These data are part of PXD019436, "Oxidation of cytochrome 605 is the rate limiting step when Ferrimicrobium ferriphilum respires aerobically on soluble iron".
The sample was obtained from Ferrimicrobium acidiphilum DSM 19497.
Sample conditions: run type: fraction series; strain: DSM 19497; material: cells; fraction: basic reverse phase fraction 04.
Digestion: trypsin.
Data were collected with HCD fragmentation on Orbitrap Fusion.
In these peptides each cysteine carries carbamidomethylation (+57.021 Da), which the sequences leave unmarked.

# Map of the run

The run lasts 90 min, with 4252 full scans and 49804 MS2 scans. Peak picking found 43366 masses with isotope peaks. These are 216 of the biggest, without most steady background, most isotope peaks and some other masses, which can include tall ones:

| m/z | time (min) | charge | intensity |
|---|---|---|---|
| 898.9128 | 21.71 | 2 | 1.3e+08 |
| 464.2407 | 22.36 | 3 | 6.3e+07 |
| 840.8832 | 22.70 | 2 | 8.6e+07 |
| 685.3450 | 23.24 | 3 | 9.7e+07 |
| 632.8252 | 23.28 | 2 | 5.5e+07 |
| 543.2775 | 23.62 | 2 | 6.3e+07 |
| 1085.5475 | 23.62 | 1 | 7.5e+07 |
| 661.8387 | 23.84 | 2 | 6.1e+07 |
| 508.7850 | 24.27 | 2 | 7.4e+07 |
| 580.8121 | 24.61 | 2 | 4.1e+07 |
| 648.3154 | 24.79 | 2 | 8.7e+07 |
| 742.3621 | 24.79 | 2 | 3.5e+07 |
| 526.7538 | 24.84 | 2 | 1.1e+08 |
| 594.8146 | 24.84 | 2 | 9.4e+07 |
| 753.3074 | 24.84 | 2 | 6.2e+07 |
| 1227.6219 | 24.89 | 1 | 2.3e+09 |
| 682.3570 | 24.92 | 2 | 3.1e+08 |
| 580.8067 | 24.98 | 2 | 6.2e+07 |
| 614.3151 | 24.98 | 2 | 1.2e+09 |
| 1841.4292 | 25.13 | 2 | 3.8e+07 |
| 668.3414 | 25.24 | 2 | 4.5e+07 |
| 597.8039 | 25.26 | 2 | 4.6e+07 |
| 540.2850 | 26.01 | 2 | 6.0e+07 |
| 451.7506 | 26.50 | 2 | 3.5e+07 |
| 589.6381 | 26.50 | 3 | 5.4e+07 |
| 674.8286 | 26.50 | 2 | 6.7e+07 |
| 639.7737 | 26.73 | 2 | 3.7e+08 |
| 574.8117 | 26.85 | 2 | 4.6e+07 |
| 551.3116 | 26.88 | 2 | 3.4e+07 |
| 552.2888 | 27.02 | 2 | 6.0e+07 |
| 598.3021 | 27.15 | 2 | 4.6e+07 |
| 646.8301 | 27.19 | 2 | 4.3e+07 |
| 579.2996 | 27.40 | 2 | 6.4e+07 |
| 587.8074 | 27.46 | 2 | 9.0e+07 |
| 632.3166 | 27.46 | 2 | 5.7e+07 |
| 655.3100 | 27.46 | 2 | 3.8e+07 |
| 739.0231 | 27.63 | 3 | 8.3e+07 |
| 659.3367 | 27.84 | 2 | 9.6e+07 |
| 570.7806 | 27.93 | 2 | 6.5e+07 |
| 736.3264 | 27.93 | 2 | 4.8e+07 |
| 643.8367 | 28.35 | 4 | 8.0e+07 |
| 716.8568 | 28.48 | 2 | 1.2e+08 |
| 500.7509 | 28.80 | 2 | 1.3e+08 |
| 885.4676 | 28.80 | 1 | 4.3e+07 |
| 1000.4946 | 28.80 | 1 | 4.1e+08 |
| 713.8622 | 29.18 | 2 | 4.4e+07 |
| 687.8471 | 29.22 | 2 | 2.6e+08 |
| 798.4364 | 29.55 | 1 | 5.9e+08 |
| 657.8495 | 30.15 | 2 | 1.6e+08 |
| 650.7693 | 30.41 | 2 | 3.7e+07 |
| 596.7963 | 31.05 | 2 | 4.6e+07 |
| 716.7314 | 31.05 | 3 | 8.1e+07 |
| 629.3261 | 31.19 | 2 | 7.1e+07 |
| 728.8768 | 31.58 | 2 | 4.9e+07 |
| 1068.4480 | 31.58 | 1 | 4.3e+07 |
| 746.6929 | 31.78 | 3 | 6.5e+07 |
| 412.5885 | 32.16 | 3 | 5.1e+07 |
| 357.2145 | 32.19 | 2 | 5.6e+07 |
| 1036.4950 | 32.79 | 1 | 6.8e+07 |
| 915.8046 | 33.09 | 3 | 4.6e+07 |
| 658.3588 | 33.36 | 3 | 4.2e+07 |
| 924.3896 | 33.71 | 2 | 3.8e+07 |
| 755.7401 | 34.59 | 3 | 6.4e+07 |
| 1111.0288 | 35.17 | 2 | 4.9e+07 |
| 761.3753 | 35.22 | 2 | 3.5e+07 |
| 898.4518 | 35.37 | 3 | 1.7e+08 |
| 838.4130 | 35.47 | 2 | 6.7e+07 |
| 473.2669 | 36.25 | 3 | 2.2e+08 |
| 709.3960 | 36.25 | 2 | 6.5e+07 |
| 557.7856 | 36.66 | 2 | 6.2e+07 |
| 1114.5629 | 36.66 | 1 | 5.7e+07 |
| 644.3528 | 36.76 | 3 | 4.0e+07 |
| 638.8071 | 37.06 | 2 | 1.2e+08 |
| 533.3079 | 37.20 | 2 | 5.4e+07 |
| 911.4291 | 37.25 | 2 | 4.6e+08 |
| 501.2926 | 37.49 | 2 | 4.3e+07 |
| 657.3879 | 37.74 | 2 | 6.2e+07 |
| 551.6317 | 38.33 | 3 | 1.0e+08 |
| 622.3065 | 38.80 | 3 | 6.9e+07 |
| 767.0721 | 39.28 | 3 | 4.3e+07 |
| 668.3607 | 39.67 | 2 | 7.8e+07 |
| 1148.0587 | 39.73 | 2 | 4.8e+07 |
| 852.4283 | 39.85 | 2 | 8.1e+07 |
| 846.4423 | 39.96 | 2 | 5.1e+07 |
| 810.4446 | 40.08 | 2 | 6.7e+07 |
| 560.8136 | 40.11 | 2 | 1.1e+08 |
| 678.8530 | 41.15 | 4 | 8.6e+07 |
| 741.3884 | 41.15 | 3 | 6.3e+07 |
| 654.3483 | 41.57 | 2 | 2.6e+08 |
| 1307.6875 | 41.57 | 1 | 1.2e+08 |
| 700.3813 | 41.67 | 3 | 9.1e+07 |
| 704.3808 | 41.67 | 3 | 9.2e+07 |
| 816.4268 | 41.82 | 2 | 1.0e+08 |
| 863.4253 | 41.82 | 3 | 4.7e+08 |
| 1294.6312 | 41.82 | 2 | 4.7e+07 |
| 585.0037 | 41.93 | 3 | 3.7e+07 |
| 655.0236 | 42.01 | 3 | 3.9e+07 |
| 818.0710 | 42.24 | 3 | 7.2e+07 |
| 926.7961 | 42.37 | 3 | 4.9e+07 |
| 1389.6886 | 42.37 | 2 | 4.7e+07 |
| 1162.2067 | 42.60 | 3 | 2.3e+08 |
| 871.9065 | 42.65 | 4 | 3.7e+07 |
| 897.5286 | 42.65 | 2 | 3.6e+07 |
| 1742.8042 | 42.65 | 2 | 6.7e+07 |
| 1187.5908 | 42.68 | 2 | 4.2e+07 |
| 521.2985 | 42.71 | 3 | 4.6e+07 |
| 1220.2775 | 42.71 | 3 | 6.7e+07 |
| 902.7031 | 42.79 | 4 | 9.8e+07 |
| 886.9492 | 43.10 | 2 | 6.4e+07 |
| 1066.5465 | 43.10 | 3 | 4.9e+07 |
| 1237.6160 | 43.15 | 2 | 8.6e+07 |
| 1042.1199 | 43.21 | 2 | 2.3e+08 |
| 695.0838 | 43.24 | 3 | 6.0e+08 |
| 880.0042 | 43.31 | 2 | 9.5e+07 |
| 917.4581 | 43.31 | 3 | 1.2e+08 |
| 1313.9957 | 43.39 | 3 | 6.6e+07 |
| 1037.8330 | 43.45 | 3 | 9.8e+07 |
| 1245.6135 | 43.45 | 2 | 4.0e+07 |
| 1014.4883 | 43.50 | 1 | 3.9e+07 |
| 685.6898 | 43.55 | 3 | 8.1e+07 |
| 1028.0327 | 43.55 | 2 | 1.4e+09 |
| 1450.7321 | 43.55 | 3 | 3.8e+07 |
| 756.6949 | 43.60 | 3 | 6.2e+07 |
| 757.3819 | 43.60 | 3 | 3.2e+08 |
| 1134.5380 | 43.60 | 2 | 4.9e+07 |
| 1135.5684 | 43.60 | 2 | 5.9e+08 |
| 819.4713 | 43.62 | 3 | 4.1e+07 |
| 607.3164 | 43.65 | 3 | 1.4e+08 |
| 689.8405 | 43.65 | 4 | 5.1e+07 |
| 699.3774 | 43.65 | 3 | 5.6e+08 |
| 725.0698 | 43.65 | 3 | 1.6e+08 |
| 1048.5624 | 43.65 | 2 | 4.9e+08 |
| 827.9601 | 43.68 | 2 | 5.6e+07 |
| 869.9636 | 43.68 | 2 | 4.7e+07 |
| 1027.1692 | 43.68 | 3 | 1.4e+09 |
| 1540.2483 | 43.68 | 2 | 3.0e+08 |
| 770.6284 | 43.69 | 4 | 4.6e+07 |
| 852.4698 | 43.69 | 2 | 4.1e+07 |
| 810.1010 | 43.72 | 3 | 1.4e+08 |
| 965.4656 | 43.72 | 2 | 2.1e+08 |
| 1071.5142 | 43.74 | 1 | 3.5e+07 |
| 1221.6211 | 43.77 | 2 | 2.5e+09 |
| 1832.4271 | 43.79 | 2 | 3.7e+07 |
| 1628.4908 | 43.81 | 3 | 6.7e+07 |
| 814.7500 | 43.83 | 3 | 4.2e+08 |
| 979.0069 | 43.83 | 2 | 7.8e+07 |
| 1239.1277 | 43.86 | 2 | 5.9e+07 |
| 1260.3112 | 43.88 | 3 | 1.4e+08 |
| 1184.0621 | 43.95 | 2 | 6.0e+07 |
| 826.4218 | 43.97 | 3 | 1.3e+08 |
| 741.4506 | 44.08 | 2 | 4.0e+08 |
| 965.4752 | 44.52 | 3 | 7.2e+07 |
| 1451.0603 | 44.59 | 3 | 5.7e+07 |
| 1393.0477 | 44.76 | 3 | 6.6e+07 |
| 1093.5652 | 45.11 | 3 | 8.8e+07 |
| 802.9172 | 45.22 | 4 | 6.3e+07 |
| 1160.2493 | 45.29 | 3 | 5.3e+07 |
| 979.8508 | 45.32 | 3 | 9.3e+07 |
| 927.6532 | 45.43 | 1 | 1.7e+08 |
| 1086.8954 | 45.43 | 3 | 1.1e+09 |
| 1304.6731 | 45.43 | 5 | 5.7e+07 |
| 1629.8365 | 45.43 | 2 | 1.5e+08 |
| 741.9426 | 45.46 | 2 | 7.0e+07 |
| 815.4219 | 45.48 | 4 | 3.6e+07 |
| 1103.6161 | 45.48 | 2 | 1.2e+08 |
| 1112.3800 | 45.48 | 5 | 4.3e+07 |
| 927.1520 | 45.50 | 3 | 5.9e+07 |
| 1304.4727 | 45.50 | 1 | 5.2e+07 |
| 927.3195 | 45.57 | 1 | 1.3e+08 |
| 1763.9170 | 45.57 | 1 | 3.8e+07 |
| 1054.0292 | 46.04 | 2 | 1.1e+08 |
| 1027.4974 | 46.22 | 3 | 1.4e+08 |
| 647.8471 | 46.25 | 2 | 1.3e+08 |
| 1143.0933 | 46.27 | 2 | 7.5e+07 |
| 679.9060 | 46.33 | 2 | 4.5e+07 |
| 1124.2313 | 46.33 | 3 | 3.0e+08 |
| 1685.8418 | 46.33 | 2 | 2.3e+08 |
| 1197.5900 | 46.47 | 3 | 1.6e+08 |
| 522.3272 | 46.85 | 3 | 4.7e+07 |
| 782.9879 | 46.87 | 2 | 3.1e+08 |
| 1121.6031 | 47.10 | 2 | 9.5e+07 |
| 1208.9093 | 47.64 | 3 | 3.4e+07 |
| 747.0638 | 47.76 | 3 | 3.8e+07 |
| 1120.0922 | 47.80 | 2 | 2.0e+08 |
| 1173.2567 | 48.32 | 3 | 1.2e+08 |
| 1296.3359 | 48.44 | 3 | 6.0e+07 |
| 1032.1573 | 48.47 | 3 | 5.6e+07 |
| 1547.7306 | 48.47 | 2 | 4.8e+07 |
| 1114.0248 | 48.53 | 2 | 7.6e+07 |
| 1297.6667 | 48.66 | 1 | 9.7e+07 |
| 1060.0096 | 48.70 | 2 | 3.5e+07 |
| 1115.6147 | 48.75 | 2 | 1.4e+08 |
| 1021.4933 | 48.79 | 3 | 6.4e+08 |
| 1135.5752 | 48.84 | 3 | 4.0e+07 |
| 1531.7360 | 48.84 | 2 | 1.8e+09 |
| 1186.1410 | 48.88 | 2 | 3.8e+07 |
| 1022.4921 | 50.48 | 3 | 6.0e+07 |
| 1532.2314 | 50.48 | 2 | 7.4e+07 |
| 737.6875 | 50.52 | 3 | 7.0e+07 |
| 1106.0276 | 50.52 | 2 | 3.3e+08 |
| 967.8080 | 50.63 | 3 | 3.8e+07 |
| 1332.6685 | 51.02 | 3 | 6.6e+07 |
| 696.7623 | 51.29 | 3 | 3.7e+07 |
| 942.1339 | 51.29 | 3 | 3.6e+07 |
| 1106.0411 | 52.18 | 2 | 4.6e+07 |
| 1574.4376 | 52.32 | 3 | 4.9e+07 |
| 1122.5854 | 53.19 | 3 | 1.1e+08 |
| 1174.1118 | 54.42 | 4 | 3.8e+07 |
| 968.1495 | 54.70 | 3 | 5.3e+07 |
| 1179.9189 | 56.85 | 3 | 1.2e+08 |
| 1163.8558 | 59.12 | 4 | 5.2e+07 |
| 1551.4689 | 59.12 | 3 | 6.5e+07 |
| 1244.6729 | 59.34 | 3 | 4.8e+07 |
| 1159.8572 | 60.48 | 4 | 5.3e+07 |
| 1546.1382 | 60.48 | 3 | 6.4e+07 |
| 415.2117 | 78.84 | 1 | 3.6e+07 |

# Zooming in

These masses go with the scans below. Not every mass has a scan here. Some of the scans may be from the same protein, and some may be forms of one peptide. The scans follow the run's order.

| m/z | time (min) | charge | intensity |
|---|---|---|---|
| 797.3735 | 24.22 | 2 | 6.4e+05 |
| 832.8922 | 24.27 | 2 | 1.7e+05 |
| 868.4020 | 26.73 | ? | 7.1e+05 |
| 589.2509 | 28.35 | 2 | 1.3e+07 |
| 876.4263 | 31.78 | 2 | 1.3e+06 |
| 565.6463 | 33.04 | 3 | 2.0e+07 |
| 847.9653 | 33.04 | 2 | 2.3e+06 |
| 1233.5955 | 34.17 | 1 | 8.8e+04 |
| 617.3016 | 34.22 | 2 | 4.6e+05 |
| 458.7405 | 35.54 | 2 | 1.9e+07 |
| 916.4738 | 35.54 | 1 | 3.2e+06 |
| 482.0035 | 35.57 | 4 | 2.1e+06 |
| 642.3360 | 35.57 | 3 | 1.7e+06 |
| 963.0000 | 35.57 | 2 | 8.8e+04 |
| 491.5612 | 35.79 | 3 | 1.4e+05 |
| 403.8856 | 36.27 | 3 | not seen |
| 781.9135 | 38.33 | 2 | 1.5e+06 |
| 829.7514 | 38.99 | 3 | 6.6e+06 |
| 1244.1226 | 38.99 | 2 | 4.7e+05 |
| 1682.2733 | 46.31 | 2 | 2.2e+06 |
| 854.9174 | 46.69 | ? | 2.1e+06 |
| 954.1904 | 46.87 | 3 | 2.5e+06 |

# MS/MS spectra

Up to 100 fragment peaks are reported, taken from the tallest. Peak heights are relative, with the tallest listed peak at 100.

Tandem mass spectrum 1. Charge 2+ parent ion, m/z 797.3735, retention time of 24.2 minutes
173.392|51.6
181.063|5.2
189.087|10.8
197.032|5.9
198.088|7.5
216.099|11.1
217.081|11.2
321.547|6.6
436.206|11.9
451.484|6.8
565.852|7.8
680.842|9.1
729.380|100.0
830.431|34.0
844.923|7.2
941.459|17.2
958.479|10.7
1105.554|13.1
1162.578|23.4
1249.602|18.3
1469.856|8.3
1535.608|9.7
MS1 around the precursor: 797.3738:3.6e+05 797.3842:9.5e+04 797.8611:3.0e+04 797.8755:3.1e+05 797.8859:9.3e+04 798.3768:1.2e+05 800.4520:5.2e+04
Leading candidate: SEQSGFQTPPVDSSK
Confidence: very high, 99%
Matched peaks:
  729.380 y7
  830.431 y8
  1162.578 y11
  1249.602 y12
  941.459 y9-NH3
  1105.554 y10
  436.206 y4
  217.081 b2
  216.099 int. QS
  189.087 a2
  958.479 y9
  198.088 int. QS-H2O

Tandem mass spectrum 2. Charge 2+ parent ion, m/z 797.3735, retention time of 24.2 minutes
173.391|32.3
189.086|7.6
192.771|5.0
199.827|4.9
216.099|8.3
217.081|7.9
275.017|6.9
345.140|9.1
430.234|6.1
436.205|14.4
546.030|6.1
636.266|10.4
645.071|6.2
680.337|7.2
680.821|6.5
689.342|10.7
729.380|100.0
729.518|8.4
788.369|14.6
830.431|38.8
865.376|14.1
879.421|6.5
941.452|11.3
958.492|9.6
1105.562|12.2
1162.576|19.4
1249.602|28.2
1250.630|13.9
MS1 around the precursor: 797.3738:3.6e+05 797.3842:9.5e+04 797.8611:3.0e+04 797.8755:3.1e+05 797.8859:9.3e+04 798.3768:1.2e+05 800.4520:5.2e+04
Same precursor as scan 1 and at about the same time. Recurring here: that scan's b2, y4, y7, y8, y9, y10, y11 and y12.
Leading candidate: SEQSGFQTPPVDSSK
Confidence: very high, 99%
Matched peaks:
  729.380 y7
  830.431 y8
  1249.602 y12
  1162.576 y11
  788.369 parent-H2O^2+
  436.205 y4
  865.376 b8
  1105.562 y10
  941.452 y9-NH3
  689.342 y13^2+
  636.266 b6
  958.492 y9
  345.140 b3
  216.099 int. QS
  217.081 b2
  189.086 a2
  680.337 y13-H2O^2+
  680.821 y13-NH3^2+

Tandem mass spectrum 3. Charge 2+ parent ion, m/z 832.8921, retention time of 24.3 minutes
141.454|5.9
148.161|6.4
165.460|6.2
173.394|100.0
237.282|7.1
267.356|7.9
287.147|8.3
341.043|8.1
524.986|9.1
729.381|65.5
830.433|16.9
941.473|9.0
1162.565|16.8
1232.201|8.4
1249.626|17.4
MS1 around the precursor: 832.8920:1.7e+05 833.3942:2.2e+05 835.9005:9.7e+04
Compared with scan 1, the neutral mass is about 71.04 Da heavier. The peaks in common include that scan's y7, y8, y11 and y12.
Leading candidate: ASEQSGFQTPPVDSSK
Confidence: high, 90%
Matched peaks:
  729.381 y7
  1249.626 y12
  830.433 y8
  1162.565 y11
  941.473 y9-NH3

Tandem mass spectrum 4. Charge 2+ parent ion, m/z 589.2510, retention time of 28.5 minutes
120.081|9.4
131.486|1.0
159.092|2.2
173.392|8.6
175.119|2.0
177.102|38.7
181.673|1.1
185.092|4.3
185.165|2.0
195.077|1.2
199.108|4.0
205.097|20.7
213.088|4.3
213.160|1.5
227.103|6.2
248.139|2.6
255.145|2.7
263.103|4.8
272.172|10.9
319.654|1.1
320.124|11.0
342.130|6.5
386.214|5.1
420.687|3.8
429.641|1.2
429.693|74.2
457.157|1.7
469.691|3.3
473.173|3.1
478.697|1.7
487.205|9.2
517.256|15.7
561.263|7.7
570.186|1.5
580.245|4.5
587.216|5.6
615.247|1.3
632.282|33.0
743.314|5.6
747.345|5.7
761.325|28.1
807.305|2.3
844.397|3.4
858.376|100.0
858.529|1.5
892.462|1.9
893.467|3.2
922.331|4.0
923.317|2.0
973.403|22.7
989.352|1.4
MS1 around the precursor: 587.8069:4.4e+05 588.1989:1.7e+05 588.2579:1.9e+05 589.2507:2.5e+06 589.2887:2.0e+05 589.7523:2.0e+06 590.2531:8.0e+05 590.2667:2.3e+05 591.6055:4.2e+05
Leading candidate: GFDPEDMNPR
Confidence: very high, 99%
Matched peaks:
  858.376 y7
  429.693 y7^2+
  177.102 a2
  632.282 y5
  761.325 y6
  973.403 y8
  205.097 b2
  517.256 y4
  320.124 b3
  272.172 y2
  120.081 immonium F
  487.205 y8^2+
  342.130 int. DPE
  227.103 int. PE
  587.216 int. PEDMN
  743.314 y6-H2O
  386.214 y3
  263.103 int. FD
  580.245 parent-H2O^2+
  185.092 int. DP-CO
  213.088 int. DP
  199.108 int. PE-CO
  420.687 y7-H2O^2+
  473.173 int. PEDM
  255.145 y2-NH3
  175.119 y1
  457.157 int. DPED
  478.697 y8-NH3^2+

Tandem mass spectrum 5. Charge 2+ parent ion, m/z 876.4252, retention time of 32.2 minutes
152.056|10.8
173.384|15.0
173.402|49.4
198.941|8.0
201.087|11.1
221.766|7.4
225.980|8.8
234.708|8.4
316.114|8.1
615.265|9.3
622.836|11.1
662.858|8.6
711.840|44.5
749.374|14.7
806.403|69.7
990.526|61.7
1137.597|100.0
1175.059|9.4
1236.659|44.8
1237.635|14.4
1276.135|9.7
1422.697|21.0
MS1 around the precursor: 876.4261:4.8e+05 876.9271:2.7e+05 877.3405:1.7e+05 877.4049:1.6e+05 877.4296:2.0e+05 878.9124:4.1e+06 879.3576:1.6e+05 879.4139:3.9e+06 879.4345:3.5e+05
Leading candidate: AEEGEVFIAGGVESTTR
Confidence: high, 90%
Matched peaks:
  1137.597 y11
  806.403 y8
  990.526 y10
  1236.659 y12
  1422.697 y14
  749.374 y7
  201.087 b2
  615.265 b6
  316.114 int. EEG

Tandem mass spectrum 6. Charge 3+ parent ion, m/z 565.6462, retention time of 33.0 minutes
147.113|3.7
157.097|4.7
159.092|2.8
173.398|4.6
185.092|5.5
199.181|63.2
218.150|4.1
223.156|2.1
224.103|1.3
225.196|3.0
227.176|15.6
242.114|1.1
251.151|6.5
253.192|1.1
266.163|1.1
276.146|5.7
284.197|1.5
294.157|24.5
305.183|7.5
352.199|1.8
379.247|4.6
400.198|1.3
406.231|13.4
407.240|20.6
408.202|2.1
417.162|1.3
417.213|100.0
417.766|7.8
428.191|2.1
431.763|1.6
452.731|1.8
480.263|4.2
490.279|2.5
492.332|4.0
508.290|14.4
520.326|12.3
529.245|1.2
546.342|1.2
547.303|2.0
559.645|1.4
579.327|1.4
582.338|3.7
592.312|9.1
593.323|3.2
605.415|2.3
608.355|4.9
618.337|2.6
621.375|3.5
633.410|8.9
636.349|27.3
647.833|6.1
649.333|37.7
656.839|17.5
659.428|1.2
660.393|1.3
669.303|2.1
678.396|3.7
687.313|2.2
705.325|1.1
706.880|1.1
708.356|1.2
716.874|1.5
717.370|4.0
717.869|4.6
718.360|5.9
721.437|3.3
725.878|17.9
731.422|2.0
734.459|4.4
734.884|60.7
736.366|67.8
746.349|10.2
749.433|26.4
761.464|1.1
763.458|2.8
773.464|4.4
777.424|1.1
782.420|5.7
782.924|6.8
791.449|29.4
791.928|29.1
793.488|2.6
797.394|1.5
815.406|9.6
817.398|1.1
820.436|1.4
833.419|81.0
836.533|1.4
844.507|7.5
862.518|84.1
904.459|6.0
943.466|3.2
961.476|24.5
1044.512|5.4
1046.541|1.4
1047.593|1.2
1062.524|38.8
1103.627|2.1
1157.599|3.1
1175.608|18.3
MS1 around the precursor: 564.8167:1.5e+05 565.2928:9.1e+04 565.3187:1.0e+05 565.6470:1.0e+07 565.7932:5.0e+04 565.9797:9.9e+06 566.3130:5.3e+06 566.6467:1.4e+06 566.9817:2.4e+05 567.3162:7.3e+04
Leading candidate: LIGVHLTGAPSGWTSAK
Confidence: very high, 99%
Matched peaks:
  417.213 y8^2+
  862.518 b9
  833.419 y8
  736.366 y7
  199.181 a2
  734.884 y15^2+
  1062.524 y11
  649.333 y6
  636.349 b13-H2O^2+
  961.476 y10
  294.157 int. GVH
  407.240 int. IGVH
  1175.608 y12
  725.878 y15-H2O^2+
  656.839 y13^2+
  227.176 b2
  406.231 y4
  520.326 b5
  815.406 y8-H2O
  592.312 y5
  633.410 b6
  844.507 b9-H2O
  305.183 y3
  782.924 y16-H2O^2+ 13C
  251.151 int. HL
  647.833 y13-H2O^2+
  904.459 y9
  718.360 y7-H2O
  782.420 y16-H2O^2+
  185.092 int. PS
  1044.512 y11-H2O
  157.097 int. GV
  734.459 b7
  773.464 b8-H2O
  218.150 y2
  492.332 a5
  147.113 y1
  943.466 y10-H2O
  1157.599 y12-H2O
  159.092 immonium W
  605.415 a6
  223.156 int. HL-CO
  1103.627 b12
  352.199 int. HLT
  452.731 y9^2+
  431.763 b9^2+
  284.197 b3
  559.645 parent-H2O^3+
  224.103 int. PSG-H2O
  529.245 int. PSGWT
  242.114 int. PSG

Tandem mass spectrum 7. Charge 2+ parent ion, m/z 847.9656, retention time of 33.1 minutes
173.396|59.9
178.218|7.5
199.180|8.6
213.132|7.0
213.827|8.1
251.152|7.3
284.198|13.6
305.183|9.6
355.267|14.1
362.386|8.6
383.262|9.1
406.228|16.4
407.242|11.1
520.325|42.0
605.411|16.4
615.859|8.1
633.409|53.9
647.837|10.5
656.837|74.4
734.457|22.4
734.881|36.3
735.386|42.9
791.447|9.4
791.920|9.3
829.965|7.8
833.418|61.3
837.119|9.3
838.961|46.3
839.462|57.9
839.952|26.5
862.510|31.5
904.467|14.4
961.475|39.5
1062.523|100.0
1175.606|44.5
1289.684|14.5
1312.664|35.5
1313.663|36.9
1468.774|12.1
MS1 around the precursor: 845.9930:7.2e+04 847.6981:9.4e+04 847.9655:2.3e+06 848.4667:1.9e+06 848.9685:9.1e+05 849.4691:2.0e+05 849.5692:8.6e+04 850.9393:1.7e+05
The same neutral mass as scan 6, in a different charge state and at about the same time. Shared peaks include that scan's y3, y4, y8, y10, y11, y12, y13^2+ and y15^2+.
Leading candidate: LIGVHLTGAPSGWTSAK
Confidence: very high, 99%
Matched peaks:
  1062.523 y11
  656.837 y13^2+
  833.418 y8
  839.462 parent-NH3^2+
  633.409 b6
  838.961 parent-H2O^2+
  1175.606 y12
  735.386 y15^2+ 13C
  520.325 b5
  961.475 y10
  1313.663 y13 13C
  734.881 y15^2+
  1312.664 y13
  862.510 b9
  734.457 b7
  605.411 a6
  406.228 y4
  284.198 b3
  407.242 int. IGVH
  647.837 y13-H2O^2+
  305.183 y3
  383.262 b4
  199.180 a2
  251.152 int. HL

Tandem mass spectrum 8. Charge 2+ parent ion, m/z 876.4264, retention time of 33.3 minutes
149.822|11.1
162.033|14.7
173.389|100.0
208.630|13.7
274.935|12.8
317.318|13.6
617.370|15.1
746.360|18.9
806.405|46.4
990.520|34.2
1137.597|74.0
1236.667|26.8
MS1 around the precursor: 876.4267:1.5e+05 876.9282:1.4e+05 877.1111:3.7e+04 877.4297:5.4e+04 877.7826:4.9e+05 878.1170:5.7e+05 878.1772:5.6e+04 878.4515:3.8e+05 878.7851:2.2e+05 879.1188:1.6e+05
The same precursor as scan 5. The peaks in common include that scan's y8, y10, y11 and y12.
Leading candidate: AEEGEVFIAGGVESTTR
Confidence: high, 90%
Matched peaks:
  1137.597 y11
  806.405 y8
  990.520 y10
  1236.667 y12

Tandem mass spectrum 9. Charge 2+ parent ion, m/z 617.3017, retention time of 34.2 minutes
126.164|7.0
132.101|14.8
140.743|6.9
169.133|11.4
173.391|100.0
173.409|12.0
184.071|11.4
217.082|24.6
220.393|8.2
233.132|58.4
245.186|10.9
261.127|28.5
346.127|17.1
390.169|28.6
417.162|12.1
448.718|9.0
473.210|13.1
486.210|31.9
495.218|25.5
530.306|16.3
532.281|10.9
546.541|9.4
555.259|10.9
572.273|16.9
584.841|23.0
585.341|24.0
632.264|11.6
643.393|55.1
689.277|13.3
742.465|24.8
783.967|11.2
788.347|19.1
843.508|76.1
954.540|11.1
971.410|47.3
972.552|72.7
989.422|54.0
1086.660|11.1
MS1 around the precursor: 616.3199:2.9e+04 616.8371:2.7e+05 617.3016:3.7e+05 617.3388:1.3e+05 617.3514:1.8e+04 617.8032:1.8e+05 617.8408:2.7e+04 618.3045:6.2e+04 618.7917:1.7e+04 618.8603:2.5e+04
Leading candidate: TDEASQGVNSIL
Confidence: very high, 99%
Matched peaks:
  989.422 b10
  971.410 b10-H2O
  217.082 b2
  788.347 b8
  346.127 b3
  132.101 y1
  689.277 b7
  417.162 b4
  632.264 b6
  245.186 y2

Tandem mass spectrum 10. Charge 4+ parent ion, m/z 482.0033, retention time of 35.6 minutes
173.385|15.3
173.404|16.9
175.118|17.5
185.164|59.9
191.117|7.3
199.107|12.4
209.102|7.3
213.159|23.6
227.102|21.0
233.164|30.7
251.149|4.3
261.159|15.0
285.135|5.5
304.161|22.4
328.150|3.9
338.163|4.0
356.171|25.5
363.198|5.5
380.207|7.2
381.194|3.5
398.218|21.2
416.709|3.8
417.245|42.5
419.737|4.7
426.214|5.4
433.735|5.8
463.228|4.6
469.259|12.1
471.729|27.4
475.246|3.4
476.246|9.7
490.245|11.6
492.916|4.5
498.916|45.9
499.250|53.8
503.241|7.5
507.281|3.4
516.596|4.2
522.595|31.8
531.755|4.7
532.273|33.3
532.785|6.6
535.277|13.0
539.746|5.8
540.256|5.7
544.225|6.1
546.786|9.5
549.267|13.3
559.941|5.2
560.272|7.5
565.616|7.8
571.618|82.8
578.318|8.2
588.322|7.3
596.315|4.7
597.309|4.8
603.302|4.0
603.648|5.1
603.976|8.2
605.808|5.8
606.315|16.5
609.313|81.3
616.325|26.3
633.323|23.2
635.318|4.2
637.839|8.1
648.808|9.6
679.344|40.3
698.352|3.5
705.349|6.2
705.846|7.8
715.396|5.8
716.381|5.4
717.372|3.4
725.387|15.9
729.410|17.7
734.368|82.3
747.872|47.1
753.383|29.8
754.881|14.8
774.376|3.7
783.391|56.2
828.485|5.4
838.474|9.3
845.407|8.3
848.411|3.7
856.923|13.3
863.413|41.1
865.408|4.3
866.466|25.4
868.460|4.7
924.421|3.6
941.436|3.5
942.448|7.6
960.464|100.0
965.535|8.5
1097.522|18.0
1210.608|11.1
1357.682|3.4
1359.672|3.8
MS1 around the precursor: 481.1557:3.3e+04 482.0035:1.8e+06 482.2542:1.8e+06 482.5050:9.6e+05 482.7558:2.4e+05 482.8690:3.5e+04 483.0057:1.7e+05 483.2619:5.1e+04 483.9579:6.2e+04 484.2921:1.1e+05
Leading candidate: VLFAHFLHPETTDLER
Confidence: very high, 99%
Matched peaks:
  960.464 y8
  571.618 y14^3+
  734.368 y6
  609.313 y15^3+
  185.164 a2
  783.391 y13^2+
  499.250 y12^3+ 13C
  747.872 y12^2+
  498.916 y12^3+
  417.245 y3
  863.413 y7
  679.344 y11^2+
  532.273 y4
  522.595 y13^3+
  233.164 int. LF-CO
  471.729 y8-H2O^2+
  356.171 int. FAH
  213.159 b2
  633.323 y5
  304.161 y2
  398.218 int. HFL
  227.102 int. PE
  1097.522 y9
  175.118 y1
  261.159 int. LF
  754.881 b13^2+
  549.267 y9^2+
  856.923 y14^2+
  535.277 int. HFLH
  199.107 int. PE-CO
  469.259 int. LFAH
  1210.608 y10
  965.535 b8
  845.407 y7-H2O
  637.839 b11-H2O^2+
  942.448 y8-H2O
  503.241 int. FAHF
  209.102 int. AH
  544.225 int. PETTD
  715.396 b6
  605.808 y10^2+
  540.256 y9-H2O^2+
  285.135 int. HF
  828.485 b7
  596.315 b10^2+
  251.149 int. LH
  328.150 int. PET
  774.376 y13-H2O^2+
  848.411 y14-NH3^2+
  1357.682 y11

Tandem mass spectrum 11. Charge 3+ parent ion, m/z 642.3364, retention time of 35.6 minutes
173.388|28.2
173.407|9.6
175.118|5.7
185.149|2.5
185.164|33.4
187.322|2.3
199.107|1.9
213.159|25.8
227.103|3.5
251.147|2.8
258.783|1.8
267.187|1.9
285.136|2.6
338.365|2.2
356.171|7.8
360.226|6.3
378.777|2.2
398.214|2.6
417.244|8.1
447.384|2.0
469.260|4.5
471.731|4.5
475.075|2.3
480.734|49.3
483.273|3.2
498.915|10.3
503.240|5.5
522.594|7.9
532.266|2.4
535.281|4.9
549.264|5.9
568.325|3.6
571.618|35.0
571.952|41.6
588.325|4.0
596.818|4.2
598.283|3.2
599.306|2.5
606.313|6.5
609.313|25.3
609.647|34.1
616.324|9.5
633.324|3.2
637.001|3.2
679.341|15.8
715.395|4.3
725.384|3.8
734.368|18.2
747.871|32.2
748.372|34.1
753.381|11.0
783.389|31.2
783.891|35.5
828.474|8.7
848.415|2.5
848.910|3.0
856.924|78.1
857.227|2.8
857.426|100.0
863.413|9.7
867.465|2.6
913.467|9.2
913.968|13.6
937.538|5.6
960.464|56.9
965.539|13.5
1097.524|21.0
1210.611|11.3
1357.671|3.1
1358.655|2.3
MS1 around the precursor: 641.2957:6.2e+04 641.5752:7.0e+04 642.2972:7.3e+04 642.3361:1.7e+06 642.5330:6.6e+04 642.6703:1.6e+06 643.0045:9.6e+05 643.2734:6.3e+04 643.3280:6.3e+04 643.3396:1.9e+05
The same neutral mass as scan 10, at another charge and at about the same time. The peaks in common include that scan's y11, y11^2+, y12^2+, y13^2+, y13^3+, y14^2+, y14^3+ and y15^3+.
Leading candidate: VLFAHFLHPETTDLER
Confidence: very high, 99%
Matched peaks:
  857.426 y14^2+ 13C
  856.924 y14^2+
  960.464 y8
  480.734 y8^2+
  571.952 y14^3+ 13C
  783.891 y13^2+ 13C
  571.618 y14^3+
  609.647 y15^3+ 13C
  748.372 y12^2+ 13C
  185.164 a2
  747.871 y12^2+
  783.389 y13^2+
  213.159 b2
  609.313 y15^3+
  1097.524 y9
  734.368 y6
  679.341 y11^2+
  913.968 y15^2+ 13C
  965.539 b8
  1210.611 y10
  863.413 y7
  913.467 y15^2+
  828.474 b7
  417.244 y3
  522.594 y13^3+
  356.171 int. FAH
  360.226 b3
  549.264 y9^2+
  175.118 y1
  937.538 a8
  503.240 int. FAHF
  535.281 int. HFLH
  471.731 y8-H2O^2+
  715.395 b6
  568.325 b5
  227.103 int. PE
  483.273 b8^2+
  633.324 y5
  1357.671 y11
  848.910 y14-NH3^2+ 13C
  285.136 int. HF
  848.415 y14-NH3^2+
  532.266 y4
  199.107 int. PE-CO

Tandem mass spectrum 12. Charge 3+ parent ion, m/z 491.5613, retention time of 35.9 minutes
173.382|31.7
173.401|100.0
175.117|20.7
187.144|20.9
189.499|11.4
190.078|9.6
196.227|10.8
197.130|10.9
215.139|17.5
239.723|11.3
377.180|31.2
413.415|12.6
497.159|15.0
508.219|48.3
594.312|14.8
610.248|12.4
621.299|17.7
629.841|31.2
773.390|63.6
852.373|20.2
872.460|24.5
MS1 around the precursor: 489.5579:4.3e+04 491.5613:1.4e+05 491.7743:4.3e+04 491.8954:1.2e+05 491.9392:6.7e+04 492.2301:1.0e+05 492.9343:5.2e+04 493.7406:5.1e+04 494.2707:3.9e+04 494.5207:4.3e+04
Leading candidate: DDEHLLELMSDR
Confidence: very high, 99%
Matched peaks:
  508.219 y4
  377.180 y3
  175.117 y1
  852.373 b7
  621.299 y5
  497.159 b4
  610.248 b5

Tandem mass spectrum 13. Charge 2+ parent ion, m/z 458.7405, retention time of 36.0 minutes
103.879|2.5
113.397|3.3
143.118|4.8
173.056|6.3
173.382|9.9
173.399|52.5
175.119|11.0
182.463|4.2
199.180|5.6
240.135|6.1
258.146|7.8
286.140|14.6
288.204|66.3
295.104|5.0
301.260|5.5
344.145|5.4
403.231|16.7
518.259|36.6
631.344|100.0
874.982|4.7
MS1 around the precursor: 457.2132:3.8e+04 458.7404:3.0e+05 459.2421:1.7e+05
Leading candidate: DGLLDDLR
Confidence: very high, 99%
Matched peaks:
  631.344 y5
  288.204 y2
  518.259 y4
  403.231 y3
  286.140 b3
  175.119 y1
  258.146 a3
  173.056 b2
  344.145 int. LDD

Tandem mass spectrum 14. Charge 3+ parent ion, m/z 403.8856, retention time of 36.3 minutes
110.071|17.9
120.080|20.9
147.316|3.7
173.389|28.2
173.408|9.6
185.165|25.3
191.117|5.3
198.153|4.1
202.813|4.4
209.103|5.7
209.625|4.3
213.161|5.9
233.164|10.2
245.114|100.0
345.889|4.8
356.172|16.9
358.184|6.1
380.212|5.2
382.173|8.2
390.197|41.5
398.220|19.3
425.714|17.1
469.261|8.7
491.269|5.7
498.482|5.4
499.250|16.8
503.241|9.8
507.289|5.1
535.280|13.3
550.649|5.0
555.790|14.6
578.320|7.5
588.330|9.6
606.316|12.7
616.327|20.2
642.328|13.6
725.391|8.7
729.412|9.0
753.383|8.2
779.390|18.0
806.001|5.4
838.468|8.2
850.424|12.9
Compared with scan 10, the neutral mass is about 715.35 Da lighter. Recurring here: that scan's b2. Moved by the same mass, divided by the ion's charge: that scan's y8 to 245.114 (y2 here), y9 to 382.173 (y3 here), y11 to 642.328 (y5 here), y12^2+ to 390.197 (y6^2+ here), y13^2+ to 425.714 (y7^2+ here).
Leading candidate: VLFAHFLHPE
Confidence: very high, 99%
Matched peaks:
  245.114 y2
  390.197 y6^2+
  185.165 a2
  120.080 immonium F
  398.220 int. HFL
  779.390 y6
  110.071 immonium H
  425.714 y7^2+
  356.172 int. FAH
  499.250 y8^2+
  555.790 y9^2+
  642.328 y5
  535.280 int. HFLH
  850.424 y7
  503.241 int. FAHF
  469.261 int. LFAH
  382.173 y3
  213.161 b2
  209.103 int. AH

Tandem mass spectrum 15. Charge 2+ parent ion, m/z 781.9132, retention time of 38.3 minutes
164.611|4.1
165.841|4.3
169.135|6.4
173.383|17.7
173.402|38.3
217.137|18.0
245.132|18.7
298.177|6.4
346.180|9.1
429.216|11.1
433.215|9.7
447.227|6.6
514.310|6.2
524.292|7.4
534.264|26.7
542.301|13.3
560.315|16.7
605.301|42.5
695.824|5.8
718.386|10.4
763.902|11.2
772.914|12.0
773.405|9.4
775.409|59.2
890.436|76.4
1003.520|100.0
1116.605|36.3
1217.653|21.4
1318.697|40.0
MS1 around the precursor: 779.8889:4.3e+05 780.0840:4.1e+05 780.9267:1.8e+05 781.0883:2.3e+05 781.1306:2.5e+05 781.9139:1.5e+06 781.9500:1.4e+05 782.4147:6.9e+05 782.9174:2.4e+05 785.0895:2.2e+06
Leading candidate: IMTTLLN(deam)GLATSNGR
Confidence: very high, 99%
Matched peaks:
  1003.520 y10
  890.436 y9
  775.409 y8
  605.301 y6
  1318.697 y13
  1116.605 y11
  534.264 y5
  1217.653 b12
  245.132 b2
  217.137 a2
  560.315 b5
  542.301 b5-H2O
  772.914 parent-H2O^2+
  429.216 b4-H2O
  718.386 y7
  433.215 y4
  773.405 parent-NH3^2+
  346.180 b3
  447.227 b4

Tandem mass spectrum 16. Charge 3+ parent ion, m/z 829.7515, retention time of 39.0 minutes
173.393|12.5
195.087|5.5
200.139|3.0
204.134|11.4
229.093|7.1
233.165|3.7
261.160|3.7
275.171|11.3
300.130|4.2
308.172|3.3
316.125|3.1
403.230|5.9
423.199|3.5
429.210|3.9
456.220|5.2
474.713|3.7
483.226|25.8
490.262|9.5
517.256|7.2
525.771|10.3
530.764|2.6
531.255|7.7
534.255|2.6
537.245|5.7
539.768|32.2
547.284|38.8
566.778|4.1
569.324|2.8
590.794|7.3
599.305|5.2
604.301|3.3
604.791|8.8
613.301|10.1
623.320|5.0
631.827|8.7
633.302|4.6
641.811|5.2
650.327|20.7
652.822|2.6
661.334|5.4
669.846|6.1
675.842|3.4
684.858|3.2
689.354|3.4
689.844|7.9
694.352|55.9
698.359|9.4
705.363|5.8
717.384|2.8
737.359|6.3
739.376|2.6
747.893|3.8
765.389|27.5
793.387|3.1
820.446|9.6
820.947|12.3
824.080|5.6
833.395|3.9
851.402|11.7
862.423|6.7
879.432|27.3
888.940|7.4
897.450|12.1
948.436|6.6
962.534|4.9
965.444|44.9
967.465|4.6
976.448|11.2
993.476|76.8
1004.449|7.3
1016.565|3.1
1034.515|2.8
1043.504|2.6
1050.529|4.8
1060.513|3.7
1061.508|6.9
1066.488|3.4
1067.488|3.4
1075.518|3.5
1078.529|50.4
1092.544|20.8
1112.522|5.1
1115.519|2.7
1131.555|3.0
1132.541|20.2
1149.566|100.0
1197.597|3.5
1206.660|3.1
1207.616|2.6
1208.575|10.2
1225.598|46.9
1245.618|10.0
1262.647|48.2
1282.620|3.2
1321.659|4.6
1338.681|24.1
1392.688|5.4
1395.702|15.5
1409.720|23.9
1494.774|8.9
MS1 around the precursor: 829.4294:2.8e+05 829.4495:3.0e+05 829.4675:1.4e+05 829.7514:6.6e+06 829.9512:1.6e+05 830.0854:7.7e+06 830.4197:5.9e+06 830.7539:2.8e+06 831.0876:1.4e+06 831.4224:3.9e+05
Leading candidate: GHLDNISNNLFLGVNNAFGSQAGK
Confidence: very high, 99%
Matched peaks:
  1149.566 y12
  993.476 y10
  694.352 y7
  1078.529 b10
  1262.647 y13
  1225.598 b11
  965.444 b9
  547.284 y6
  539.768 b10^2+
  765.389 y8
  879.432 y9
  483.226 b9^2+
  1338.681 b12
  1409.720 y14
  1092.544 y11
  650.327 b6
  1132.541 y12-NH3
  1395.702 b13
  897.450 b17^2+
  851.402 b8
  204.134 y2
  275.171 y3
  976.448 y10-NH3
  1208.575 b11-NH3
  613.301 b11^2+
  1245.618 y13-NH3
  490.262 y5
  698.359 b13^2+
  1494.774 b14
  604.791 b11-NH3^2+
  631.827 y13^2+
  689.844 b13-NH3^2+
  531.255 b10-NH3^2+
  888.940 b17-NH3^2+
  229.093 int. NN
  1061.508 b10-NH3
  737.359 b7
  669.846 b12^2+
  403.230 y4
  705.363 y14^2+
  537.245 b5
  824.080 parent-NH3^3+
  195.087 b2
  661.334 b12-NH3^2+
  1392.688 y14-NH3
  623.320 y13-NH3^2+
  1050.529 a10
  633.302 b6-NH3
  1321.659 b12-NH3
  300.130 int. NNA
  566.778 y12-NH3^2+
  833.395 b8-H2O
  429.210 int. NISN
  747.893 b14^2+
  261.160 int. LF
  233.165 int. LF-CO
  1060.513 b10-H2O
  474.713 b9-NH3^2+
  1075.518 y11-NH3
  1197.597 a11
  423.199 b4
  689.354 b13-H2O^2+
  308.172 b3
  604.301 b11-H2O^2+
  316.125 int. SNN
  1131.555 y12-H2O
  739.376 b14-NH3^2+
  530.764 b10-H2O^2+

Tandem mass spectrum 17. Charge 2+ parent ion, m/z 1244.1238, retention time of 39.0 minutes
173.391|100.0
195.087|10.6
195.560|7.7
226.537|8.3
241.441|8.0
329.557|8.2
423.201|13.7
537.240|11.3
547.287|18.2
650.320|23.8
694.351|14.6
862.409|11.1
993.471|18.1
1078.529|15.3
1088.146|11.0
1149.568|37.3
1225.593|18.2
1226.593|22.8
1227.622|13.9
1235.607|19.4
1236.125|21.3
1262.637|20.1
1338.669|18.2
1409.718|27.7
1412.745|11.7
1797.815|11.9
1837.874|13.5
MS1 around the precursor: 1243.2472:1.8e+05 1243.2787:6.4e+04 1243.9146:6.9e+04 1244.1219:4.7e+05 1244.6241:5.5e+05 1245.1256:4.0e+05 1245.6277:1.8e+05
Same neutral mass as scan 16, at another charge and at about the same time. Shared peaks include that scan's b11, b12, y6, y7, y10, y12, y13 and y14.
Leading candidate: GHLDNISNNLFLGVNNAFGSQAGK
Confidence: high, 90%
Matched peaks:
  1149.568 y12
  1409.718 y14
  650.320 b6
  1226.593 b11 13C
  1262.637 y13
  1235.607 parent-NH3^2+
  1338.669 b12
  547.287 y6
  1225.593 b11
  993.471 y10
  1078.529 b10
  694.351 y7
  423.201 b4
  537.240 b5
  862.409 y9-NH3
  195.087 b2

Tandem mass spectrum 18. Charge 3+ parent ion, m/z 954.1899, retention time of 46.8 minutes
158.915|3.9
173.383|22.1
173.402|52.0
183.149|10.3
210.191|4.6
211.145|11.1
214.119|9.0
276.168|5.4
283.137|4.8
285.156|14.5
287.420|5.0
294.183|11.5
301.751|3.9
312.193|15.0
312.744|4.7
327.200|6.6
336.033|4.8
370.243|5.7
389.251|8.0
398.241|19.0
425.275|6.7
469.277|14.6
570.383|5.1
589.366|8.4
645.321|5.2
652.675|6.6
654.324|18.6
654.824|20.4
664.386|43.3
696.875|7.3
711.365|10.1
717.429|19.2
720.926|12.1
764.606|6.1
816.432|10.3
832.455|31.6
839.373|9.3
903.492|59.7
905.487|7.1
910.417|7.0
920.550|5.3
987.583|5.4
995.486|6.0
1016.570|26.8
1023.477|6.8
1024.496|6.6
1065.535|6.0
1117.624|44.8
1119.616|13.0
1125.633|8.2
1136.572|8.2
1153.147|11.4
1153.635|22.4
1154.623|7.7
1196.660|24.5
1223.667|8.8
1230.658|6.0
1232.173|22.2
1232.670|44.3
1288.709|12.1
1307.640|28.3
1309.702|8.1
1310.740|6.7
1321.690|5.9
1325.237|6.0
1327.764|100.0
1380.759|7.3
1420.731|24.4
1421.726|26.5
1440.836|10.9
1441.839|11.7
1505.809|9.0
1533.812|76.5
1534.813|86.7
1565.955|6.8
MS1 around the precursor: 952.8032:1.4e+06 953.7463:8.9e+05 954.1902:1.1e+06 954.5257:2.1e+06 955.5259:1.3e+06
Leading candidate: AAAALASGFFDREILPITLADQTVLTR
Confidence: very high, 99%
Matched peaks:
  1327.764 y12
  1534.813 b15 13C
  1533.812 b15
  903.492 y8
  1117.624 y10
  1232.670 y22^2+ 13C
  664.386 y12^2+
  832.455 y7
  1307.640 b13
  1016.570 y9
  1421.726 b14 13C
  1196.660 y21^2+
  1420.731 b14
  1232.173 y22^2+
  654.824 b13^2+ 13C
  717.429 y6
  398.241 b5
  654.324 b13^2+
  312.193 int. PIT
  469.277 b6
  285.156 b4
  720.926 y13^2+
  1288.709 y23^2+
  1441.839 y13 13C
  294.183 int. PIT-H2O
  1153.147 y20^2+
  211.145 int. LP
  1440.836 y13
  183.149 int. LP-CO
  214.119 b3
  1505.809 a15
  1223.667 y22-NH3^2+
  589.366 y5
  389.251 y3
  1310.740 y12-NH3
  425.275 int. LPIT
  370.243 a5
  276.168 y2
  645.321 b13-H2O^2+

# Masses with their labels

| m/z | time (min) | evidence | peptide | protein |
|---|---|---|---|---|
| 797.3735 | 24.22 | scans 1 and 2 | SEQSGFQTPPVDSSK | acoA3 |
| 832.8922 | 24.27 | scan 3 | ASEQSGFQTPPVDSSK | acoA3 |
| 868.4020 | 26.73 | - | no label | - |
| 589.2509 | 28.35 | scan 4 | GFDPEDMNPR | pcaF2 |
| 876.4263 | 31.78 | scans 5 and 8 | AEEGEVFIAGGVESTTR | pcaF2 |
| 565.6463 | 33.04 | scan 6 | LIGVHLTGAPSGWTSAK | acoA3 |
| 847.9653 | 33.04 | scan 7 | LIGVHLTGAPSGWTSAK | acoA3 |
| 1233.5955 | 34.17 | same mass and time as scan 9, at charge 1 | TDEASQGVNSIL | acoA3 |
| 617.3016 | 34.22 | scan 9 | TDEASQGVNSIL | acoA3 |
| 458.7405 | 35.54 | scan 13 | DGLLDDLR | acoA3 |
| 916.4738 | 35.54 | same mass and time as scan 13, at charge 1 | DGLLDDLR | acoA3 |
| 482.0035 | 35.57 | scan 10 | VLFAHFLHPETTDLER | acoA3 |
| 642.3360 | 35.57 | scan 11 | VLFAHFLHPETTDLER | acoA3 |
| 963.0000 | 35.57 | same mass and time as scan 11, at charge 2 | VLFAHFLHPETTDLER | acoA3 |
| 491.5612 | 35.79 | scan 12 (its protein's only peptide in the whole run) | DDEHLLELMSDR | asnC (rests on one peptide) |
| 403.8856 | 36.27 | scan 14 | VLFAHFLHPE | acoA3 |
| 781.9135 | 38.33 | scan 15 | IMTTLLN(deam)GLATSNGR | pcaF2 |
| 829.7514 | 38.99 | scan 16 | GHLDNISNNLFLGVNNAFGSQAGK | acoA3 |
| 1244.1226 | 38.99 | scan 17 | GHLDNISNNLFLGVNNAFGSQAGK | acoA3 |
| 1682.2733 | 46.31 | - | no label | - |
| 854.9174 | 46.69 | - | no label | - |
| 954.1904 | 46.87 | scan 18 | AAAALASGFFDREILPITLADQTVLTR | pcaF2 |

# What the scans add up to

- Scans 1, 2, 3, 6, 7, 9, 10, 11, 13, 14, 16 and 17: 8 peptides of aconitate hydratase (acoA3, A0A0D8FRU2). These scans cover residues 41-56, 201-217, 408-415, 436-447, 511-526 and 581-604 of its 753 residues.
- Scans 4, 5, 8, 15 and 18: 4 peptides of Beta-ketoadipyl-CoA thiolase (pcaF2, A0A0D8FSY7). These scans cover residues 107-123, 128-137, 183-209 and 352-366 of its 387 residues.